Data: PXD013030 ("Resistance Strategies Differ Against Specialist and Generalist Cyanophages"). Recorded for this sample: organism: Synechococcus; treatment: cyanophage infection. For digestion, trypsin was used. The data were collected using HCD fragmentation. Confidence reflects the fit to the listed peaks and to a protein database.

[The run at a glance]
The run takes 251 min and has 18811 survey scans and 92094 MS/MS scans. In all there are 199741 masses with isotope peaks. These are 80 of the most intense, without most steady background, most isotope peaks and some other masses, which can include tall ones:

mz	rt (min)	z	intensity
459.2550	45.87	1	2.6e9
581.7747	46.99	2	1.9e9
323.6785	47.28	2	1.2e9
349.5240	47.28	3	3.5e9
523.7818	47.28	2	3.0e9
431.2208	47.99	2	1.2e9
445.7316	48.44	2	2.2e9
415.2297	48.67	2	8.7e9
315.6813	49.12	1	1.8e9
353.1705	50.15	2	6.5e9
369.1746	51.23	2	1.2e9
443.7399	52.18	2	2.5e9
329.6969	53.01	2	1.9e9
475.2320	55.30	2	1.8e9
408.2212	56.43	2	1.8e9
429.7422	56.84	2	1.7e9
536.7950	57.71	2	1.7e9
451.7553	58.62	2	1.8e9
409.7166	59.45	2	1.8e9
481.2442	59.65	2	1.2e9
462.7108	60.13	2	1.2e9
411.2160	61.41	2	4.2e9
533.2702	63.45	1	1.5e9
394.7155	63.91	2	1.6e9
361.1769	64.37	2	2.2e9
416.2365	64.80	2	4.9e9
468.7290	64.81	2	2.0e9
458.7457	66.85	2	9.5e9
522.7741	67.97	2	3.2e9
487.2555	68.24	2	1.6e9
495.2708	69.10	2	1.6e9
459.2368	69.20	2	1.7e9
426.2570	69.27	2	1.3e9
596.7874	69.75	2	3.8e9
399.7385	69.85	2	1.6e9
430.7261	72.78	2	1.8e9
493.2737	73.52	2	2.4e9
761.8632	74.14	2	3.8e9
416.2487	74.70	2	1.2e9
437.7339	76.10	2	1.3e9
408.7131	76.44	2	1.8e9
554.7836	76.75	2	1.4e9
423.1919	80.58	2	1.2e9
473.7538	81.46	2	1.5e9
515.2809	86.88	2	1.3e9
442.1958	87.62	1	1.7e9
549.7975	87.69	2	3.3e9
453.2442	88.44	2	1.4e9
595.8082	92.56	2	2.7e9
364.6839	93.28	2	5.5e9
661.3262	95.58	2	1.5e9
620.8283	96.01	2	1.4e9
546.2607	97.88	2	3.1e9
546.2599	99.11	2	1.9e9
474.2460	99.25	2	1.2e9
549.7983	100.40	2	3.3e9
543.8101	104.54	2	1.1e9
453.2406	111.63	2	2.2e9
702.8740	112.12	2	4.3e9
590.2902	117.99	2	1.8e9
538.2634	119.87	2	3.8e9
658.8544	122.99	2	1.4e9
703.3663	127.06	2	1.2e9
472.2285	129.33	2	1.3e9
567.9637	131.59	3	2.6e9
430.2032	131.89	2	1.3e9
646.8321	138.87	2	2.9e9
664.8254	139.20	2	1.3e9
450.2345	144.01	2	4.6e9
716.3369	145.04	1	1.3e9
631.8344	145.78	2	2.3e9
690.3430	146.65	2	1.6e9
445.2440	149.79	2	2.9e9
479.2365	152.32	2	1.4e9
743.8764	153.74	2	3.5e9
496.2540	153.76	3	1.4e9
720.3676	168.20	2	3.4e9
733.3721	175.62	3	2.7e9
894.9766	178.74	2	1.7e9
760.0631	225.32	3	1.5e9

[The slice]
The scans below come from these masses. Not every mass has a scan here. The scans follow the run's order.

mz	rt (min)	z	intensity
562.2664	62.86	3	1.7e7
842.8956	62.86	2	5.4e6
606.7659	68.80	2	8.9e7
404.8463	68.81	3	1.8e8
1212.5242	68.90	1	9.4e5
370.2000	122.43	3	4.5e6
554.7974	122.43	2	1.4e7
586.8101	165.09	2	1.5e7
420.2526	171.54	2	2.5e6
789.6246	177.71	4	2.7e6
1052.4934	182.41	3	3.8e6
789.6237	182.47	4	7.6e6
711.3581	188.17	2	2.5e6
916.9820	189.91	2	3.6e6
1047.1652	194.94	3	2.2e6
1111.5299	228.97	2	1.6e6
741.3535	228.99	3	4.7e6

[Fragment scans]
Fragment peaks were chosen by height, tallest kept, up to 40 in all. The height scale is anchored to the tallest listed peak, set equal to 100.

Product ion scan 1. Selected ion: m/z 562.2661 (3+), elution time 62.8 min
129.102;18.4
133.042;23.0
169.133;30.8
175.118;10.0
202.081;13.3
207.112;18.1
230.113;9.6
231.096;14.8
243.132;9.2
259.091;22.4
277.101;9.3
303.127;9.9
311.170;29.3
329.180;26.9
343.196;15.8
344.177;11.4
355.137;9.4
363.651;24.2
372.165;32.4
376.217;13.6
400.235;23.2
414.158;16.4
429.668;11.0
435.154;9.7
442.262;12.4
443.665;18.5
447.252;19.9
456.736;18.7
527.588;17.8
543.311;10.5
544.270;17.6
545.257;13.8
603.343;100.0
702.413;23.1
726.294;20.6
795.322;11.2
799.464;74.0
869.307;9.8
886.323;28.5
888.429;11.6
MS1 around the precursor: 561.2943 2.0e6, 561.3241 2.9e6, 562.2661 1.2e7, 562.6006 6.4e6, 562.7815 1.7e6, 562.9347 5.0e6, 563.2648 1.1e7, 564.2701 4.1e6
Peptide call: VC[Carbamidomethyl]HTNNC[Carbamidomethyl]PVGVATQK (0.90)
Assigned peaks:
- 603.34: y(6)
- 799.46: y(8)
- 886.32: b(7)
- 329.18: internal GVAT
- 363.65: b(6)(2+)
- 400.24: y(8)(2+)
- 702.41: y(7)
- 133.04: C(cam) immonium
- 726.29: b(6)
- 447.25: y(4)
- 443.67: b(7)(2+)
- 129.10: y(1)-18
- 343.20: y(7)-17(2+)
- 376.22: y(3)
- 435.15: b(7)-17(2+)
- 230.11: internal TQ
- 355.14: b(6)-17(2+)

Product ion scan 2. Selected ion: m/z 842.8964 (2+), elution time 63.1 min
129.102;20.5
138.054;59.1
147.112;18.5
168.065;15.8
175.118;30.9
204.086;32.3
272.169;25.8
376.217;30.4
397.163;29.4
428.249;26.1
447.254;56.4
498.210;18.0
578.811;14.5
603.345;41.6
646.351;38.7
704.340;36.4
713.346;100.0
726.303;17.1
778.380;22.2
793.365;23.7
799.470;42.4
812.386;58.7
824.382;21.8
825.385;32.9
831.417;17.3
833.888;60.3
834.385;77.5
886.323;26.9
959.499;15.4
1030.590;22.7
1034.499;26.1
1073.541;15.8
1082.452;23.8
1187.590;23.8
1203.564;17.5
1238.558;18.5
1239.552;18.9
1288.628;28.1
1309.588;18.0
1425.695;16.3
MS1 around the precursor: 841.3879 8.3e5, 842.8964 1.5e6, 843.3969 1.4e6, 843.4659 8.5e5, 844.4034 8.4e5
Same neutral mass as scan 1, in a different charge state and at about the same time. The peaks in common include that scan's b(6), b(7), y(3), y(4), y(6) and y(8).
Peptide call: VC[Carbamidomethyl]HTNNC[Carbamidomethyl]PVGVATQK (0.99)
Assigned peaks:
- 713.35: y(13)(2+)
- 834.39: parent-17(2+)
- 833.89: parent-18(2+)
- 447.25: y(4)
- 799.47: y(8)
- 603.35: y(6)
- 704.34: y(13)-18(2+)
- 376.22: y(3)
- 397.16: b(3)
- 1288.63: y(12)
- 886.32: b(7)
- 1082.45: b(9)
- 1187.59: y(11)
- 793.37: y(14)(2+)
- 129.10: y(1)-18
- 1239.55: b(11) iso1
- 1238.56: b(11)
- 147.11: y(1)
- 1309.59: b(12)
- 498.21: b(4)
- 726.30: b(6)
- 1425.70: y(13)
- 1073.54: y(10)
- 959.50: y(9)

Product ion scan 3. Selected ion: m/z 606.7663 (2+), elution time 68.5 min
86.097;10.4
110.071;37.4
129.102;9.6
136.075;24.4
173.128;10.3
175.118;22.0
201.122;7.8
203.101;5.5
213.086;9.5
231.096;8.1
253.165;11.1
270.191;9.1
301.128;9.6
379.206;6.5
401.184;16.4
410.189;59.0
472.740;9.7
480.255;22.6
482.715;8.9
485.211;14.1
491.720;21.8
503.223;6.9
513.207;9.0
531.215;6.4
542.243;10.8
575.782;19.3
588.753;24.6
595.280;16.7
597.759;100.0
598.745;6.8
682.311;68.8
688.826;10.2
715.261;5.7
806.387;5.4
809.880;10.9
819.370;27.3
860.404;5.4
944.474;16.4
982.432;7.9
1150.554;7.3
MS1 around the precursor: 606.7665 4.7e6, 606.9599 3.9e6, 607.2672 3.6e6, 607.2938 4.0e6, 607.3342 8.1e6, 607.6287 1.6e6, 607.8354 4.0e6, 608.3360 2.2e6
Peptide call: ETYHSDGTFR (0.99)
Assigned peaks:
- 597.76: parent-18(2+)
- 682.31: y(6)
- 410.19: y(7)(2+)
- 110.07: H immonium
- 819.37: y(7)
- 136.08: Y immonium
- 480.26: y(4)
- 175.12: y(1)
- 491.72: y(8)(2+)
- 595.28: y(5)
- 401.18: y(7)-18(2+)
- 542.24: y(9)(2+)
- 301.13: internal YH
- 213.09: b(2)-18
- 513.21: b(4)-18
- 482.72: y(8)-18(2+)
- 231.10: b(2)
- 982.43: y(8)
- 503.22: a(4)
- 531.22: b(4)
- 715.26: b(6)-18
- 203.10: a(2)

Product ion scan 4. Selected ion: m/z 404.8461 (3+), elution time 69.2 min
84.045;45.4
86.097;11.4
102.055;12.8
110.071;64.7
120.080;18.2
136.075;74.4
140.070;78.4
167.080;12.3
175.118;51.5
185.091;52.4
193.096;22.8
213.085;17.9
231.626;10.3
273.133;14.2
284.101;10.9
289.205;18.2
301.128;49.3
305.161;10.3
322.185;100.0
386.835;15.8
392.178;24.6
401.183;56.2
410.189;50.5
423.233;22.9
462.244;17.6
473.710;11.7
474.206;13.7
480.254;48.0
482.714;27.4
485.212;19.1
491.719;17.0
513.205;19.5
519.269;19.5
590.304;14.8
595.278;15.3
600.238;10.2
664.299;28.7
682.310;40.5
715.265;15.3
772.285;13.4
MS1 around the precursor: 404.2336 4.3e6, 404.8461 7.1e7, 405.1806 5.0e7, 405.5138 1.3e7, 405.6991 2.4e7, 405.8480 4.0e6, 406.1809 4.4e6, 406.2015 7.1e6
The same neutral mass as scan 3, at another charge. The peaks in common include that scan's y(1), y(4), y(5), y(6), y(7)(2+) and y(8)(2+).
Peptide call: ETYHSDGTFR (0.99)
Assigned peaks:
- 322.19: y(2)
- 136.08: Y immonium
- 110.07: H immonium
- 401.18: y(7)-18(2+)
- 175.12: y(1)
- 410.19: y(7)(2+)
- 301.13: internal YH
- 480.25: y(4)
- 84.05: E-18 immonium
- 682.31: y(6)
- 664.30: y(6)-18
- 482.71: y(8)-18(2+)
- 423.23: y(3)
- 513.21: b(4)-18
- 120.08: F immonium
- 213.09: b(2)-18
- 462.24: y(4)-18
- 491.72: y(8)(2+)
- 595.28: y(5)
- 715.27: b(6)-18
- 273.13: internal YH-28
- 772.29: b(7)-18
- 102.06: a(1)
- 231.63: y(4)-18(2+)
- 305.16: y(2)-17
- 600.24: b(5)-18

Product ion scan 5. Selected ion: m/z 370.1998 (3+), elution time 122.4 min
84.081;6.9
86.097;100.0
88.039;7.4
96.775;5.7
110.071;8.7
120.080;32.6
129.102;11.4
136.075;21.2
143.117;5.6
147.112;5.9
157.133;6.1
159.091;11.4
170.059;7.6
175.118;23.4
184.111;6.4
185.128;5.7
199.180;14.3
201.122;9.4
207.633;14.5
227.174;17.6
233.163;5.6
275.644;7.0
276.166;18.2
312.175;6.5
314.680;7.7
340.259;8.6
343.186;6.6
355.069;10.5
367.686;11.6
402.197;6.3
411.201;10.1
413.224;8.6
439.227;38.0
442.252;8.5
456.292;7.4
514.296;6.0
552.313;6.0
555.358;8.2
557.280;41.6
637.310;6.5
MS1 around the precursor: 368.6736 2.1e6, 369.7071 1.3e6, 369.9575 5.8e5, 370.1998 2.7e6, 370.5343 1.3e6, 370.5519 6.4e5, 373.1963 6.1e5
Peptide call: RWVDIYTR (0.99)
Assigned peaks:
- 86.10: L/I immonium
- 557.28: b(4)
- 439.23: y(3)
- 175.12: y(1)
- 136.08: Y immonium
- 276.17: y(2)
- 159.09: W immonium
- 442.25: b(3)
- 88.04: D immonium
- 343.19: b(2)
- 552.31: y(4)

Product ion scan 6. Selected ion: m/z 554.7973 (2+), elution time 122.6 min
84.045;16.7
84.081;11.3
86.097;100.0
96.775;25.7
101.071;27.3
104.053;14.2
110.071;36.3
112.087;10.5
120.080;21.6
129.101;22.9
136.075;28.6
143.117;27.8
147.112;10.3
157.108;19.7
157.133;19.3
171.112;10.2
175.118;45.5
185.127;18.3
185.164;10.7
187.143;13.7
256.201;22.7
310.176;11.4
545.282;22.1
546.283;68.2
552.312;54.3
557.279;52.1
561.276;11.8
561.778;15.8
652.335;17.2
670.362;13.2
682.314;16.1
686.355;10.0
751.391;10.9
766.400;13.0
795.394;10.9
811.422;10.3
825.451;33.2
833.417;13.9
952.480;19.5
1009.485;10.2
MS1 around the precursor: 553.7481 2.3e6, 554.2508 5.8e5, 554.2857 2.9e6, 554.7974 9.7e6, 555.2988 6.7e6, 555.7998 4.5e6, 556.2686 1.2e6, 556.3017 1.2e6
Same neutral mass as scan 5, at another charge and at about the same time. The peaks in common include that scan's b(4), y(1) and y(4).
Peptide call: RWVDIYTR (0.99)
Assigned peaks:
- 86.10: L/I immonium
- 546.28: parent-17(2+)
- 552.31: y(4)
- 557.28: b(4)
- 175.12: y(1)
- 136.08: Y immonium
- 157.11: y(1)-18
- 952.48: y(7)
- 833.42: b(6)
- 670.36: b(5)
- 766.40: y(6)
- 112.09: R-17 immonium

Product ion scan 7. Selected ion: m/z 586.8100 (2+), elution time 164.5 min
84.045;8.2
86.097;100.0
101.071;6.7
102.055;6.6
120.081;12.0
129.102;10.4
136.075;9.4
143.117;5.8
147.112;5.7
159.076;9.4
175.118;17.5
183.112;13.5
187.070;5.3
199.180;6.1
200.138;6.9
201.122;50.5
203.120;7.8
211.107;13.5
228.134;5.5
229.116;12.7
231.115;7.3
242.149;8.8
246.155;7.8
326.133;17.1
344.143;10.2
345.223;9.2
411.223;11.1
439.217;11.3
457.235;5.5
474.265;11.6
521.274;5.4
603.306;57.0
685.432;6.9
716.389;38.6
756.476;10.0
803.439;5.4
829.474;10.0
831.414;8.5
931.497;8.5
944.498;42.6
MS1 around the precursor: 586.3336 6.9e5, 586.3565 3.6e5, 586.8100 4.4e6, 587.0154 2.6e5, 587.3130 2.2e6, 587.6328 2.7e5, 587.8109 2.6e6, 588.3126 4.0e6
Peptide call: EVDLIEEVAR (0.99)
Assigned peaks:
- 86.10: L/I immonium
- 603.31: y(5)
- 201.12: a(2)
- 944.50: y(8)
- 716.39: y(6)
- 175.12: y(1)
- 326.13: b(3)-18
- 211.11: b(2)-18
- 229.12: b(2)
- 474.27: y(4)
- 439.22: b(4)-18
- 344.14: b(3)
- 829.47: y(7)
- 345.22: y(3)
- 84.05: E-18 immonium
- 246.16: y(2)
- 102.06: a(1)

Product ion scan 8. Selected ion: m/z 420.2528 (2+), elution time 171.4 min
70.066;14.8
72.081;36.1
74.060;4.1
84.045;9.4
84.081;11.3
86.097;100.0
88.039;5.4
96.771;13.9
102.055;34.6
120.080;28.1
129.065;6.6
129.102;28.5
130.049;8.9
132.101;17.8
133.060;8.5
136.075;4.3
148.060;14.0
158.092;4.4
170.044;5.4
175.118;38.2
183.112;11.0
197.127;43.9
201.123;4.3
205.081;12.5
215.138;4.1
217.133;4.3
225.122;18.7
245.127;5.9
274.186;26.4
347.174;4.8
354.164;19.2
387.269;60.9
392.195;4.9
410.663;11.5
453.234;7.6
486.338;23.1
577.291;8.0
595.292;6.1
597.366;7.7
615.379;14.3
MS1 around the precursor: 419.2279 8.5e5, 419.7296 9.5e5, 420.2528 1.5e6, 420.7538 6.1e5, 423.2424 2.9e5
Peptide call: [Gln->pyro-Glu]-QIEVLVR (0.99)
Assigned peaks:
- 86.10: L/I immonium
- 387.27: y(3)
- 197.13: a(2)
- 175.12: y(1)
- 72.08: V immonium
- 102.06: E immonium
- 274.19: y(2)
- 486.34: y(4)
- 354.16: b(3)
- 225.12: b(2)
- 615.38: y(5)
- 84.05: a(1)
- 597.37: y(5)-18
- 453.23: b(4)
- 158.09: y(1)-17

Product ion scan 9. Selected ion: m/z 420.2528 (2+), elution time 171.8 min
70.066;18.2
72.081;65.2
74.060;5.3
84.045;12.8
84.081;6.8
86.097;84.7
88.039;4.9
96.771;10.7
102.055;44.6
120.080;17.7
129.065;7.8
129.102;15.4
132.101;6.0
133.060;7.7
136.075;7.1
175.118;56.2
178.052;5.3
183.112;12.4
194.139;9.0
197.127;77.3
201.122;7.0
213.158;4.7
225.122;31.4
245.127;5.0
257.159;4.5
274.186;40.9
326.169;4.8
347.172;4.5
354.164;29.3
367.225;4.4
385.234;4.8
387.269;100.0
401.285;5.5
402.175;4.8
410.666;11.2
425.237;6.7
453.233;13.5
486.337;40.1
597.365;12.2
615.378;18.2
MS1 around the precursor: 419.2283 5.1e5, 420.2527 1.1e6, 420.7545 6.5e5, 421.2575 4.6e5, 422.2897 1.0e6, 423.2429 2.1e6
Same precursor as scan 8 and at about the same time. Recurring here: that scan's b(2), b(3), b(4), y(1), y(2), y(3), y(4) and y(5).
Peptide call: [Gln->pyro-Glu]-QIEVLVR (0.99)
Assigned peaks:
- 387.27: y(3)
- 86.10: L/I immonium
- 197.13: a(2)
- 72.08: V immonium
- 175.12: y(1)
- 102.06: E immonium
- 274.19: y(2)
- 486.34: y(4)
- 225.12: b(2)
- 354.16: b(3)
- 615.38: y(5)
- 453.23: b(4)
- 84.05: a(1)
- 597.37: y(5)-18
- 425.24: a(4)
- 326.17: a(3)
- 213.16: internal VL
- 257.16: y(2)-17

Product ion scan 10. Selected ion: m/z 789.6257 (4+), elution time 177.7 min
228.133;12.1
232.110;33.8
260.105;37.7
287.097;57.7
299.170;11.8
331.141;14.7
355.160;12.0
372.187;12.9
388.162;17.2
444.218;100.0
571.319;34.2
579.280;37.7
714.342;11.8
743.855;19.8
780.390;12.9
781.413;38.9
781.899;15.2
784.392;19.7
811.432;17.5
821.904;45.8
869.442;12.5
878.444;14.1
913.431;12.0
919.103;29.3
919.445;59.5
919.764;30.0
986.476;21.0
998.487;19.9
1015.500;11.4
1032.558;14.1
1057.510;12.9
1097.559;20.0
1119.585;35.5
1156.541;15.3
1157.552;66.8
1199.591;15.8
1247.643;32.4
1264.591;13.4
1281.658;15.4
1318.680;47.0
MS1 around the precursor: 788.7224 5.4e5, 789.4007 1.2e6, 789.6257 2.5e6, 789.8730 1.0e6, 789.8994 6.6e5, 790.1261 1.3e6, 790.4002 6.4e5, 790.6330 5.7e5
Peptide call: unidentified

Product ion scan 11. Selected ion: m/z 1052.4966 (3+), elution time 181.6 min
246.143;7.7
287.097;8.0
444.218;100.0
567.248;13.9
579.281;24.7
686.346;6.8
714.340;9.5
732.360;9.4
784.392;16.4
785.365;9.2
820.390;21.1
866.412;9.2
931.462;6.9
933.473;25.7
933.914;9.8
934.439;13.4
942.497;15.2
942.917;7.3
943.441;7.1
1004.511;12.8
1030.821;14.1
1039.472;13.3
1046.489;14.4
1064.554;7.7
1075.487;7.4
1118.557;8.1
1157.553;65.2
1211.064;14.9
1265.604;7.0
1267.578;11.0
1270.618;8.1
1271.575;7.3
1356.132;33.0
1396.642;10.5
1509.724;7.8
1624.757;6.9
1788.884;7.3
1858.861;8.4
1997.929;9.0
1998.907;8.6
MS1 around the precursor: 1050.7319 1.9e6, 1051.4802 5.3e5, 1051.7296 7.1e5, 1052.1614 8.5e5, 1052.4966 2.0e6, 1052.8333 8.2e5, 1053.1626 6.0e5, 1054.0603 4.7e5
Peptide call: unassigned

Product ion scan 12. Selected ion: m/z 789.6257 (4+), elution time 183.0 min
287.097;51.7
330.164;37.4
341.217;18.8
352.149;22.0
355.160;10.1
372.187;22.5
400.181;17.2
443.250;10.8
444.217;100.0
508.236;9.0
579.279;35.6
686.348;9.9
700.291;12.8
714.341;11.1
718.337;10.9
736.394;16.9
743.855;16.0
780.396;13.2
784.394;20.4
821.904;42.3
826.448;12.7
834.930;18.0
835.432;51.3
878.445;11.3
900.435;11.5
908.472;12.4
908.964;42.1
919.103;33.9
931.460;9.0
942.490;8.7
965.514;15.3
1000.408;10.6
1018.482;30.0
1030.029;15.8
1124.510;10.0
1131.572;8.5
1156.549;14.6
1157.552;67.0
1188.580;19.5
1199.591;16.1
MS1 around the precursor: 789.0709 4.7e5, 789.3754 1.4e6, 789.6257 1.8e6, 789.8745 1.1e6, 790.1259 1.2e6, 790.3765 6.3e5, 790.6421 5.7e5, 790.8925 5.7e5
Peptide call: unknown

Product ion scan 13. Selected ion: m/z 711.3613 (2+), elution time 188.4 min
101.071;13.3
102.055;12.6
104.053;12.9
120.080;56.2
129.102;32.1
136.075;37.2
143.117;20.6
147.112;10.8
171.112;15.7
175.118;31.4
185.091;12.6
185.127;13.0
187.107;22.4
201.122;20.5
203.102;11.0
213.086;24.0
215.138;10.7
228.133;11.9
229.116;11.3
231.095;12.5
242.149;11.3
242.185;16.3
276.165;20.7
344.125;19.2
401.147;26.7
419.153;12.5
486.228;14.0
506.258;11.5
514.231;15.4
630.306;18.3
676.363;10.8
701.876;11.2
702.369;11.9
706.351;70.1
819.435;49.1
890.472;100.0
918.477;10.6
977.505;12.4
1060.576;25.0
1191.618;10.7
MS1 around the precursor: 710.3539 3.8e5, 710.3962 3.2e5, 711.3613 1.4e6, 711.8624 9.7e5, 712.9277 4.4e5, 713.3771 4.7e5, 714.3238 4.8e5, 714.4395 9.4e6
Peptide call: ETMGIALGMIETR (0.99)
Assigned peaks:
- 890.47: y(8)
- 706.35: y(6)
- 819.44: y(7)
- 175.12: y(1)
- 401.15: b(4)-18
- 1060.58: y(10)
- 213.09: b(2)-18
- 276.17: y(2)
- 143.12: internal GI-28
- 344.13: b(3)-18
- 171.11: internal GI
- 514.23: b(5)-18
- 185.13: internal IA
- 104.05: M immonium
- 102.06: a(1)
- 419.15: b(4)
- 231.10: b(2)
- 242.15: internal GIA
- 203.10: a(2)
- 1191.62: y(11)

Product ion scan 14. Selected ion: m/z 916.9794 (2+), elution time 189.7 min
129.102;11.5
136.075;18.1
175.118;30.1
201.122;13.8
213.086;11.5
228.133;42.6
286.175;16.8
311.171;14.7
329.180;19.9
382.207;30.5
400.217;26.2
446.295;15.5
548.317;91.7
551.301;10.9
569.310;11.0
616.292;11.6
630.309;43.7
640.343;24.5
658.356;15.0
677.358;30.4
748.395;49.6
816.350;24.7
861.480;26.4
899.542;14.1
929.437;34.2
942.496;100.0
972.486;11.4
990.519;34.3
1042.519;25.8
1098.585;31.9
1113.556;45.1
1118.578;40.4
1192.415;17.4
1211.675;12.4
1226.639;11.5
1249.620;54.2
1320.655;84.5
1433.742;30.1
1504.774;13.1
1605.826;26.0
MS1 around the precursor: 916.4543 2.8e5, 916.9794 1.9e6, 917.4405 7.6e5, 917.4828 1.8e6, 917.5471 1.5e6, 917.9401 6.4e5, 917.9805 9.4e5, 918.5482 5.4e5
Peptide call: no confident match

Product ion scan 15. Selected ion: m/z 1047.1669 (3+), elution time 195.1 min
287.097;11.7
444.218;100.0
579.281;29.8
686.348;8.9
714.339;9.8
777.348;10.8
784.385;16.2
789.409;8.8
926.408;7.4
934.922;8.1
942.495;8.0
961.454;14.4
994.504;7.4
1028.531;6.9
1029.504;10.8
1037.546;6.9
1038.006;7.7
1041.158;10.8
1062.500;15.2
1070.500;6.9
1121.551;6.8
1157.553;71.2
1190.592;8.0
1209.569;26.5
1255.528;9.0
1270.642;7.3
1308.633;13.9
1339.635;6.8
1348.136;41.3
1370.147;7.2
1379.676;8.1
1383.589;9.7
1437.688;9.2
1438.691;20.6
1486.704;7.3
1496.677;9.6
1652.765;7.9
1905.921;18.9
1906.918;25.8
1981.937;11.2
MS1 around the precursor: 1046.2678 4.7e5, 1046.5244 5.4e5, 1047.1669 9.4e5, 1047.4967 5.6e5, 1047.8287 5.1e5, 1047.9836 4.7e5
Peptide call: not identified

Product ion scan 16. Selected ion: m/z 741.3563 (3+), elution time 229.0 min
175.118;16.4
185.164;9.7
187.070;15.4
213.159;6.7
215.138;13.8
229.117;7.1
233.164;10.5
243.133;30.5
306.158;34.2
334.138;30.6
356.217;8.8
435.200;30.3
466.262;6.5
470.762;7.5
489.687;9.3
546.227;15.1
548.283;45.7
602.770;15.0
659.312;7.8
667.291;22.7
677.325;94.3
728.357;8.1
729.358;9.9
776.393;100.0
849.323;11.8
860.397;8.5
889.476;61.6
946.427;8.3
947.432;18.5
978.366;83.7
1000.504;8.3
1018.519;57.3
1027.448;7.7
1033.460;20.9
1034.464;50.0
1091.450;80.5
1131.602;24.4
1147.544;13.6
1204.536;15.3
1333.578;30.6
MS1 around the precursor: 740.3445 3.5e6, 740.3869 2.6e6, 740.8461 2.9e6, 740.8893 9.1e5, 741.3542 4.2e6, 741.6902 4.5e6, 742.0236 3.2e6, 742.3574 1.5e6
Peptide call: KDM[Oxidation]VDDEEILELVELEMR (0.99)
Assigned peaks:
- 776.39: y(6)
- 677.33: y(5)
- 978.37: b(8)
- 1091.45: b(9)
- 889.48: y(7)
- 1018.52: y(8)
- 548.28: y(4)
- 306.16: y(2)
- 1333.58: b(11)
- 243.13: internal EI
- 435.20: y(3)
- 1131.60: y(9)
- 667.29: b(11)(2+)
- 175.12: y(1)
- 1204.54: b(10)
- 546.23: b(9)(2+)
- 602.77: b(10)(2+)
- 215.14: internal EI-28
- 849.32: b(7)
- 185.16: internal LV-28
- 489.69: b(8)(2+)
- 356.22: internal EIL
- 1000.50: y(8)-18
- 659.31: y(5)-18
- 1027.45: b(9)-64
- 229.12: internal VE
- 213.16: internal LV

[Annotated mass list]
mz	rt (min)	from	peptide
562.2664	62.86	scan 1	VC[Carbamidomethyl]HTNNC[Carbamidomethyl]PVGVATQK
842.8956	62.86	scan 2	VC[Carbamidomethyl]HTNNC[Carbamidomethyl]PVGVATQK
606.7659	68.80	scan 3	ETYHSDGTFR
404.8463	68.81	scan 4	ETYHSDGTFR
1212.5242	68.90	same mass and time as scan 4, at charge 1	ETYHSDGTFR
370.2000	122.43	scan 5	RWVDIYTR
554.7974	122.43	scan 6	RWVDIYTR
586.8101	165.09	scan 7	EVDLIEEVAR
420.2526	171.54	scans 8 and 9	[Gln->pyro-Glu]-QIEVLVR
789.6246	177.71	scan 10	unknown
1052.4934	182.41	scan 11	unknown
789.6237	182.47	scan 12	unknown
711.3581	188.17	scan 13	ETMGIALGMIETR
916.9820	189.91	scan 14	unknown
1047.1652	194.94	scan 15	unknown
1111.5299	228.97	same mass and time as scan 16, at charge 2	KDM[Oxidation]VDDEEILELVELEMR
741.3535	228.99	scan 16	KDM[Oxidation]VDDEEILELVELEMR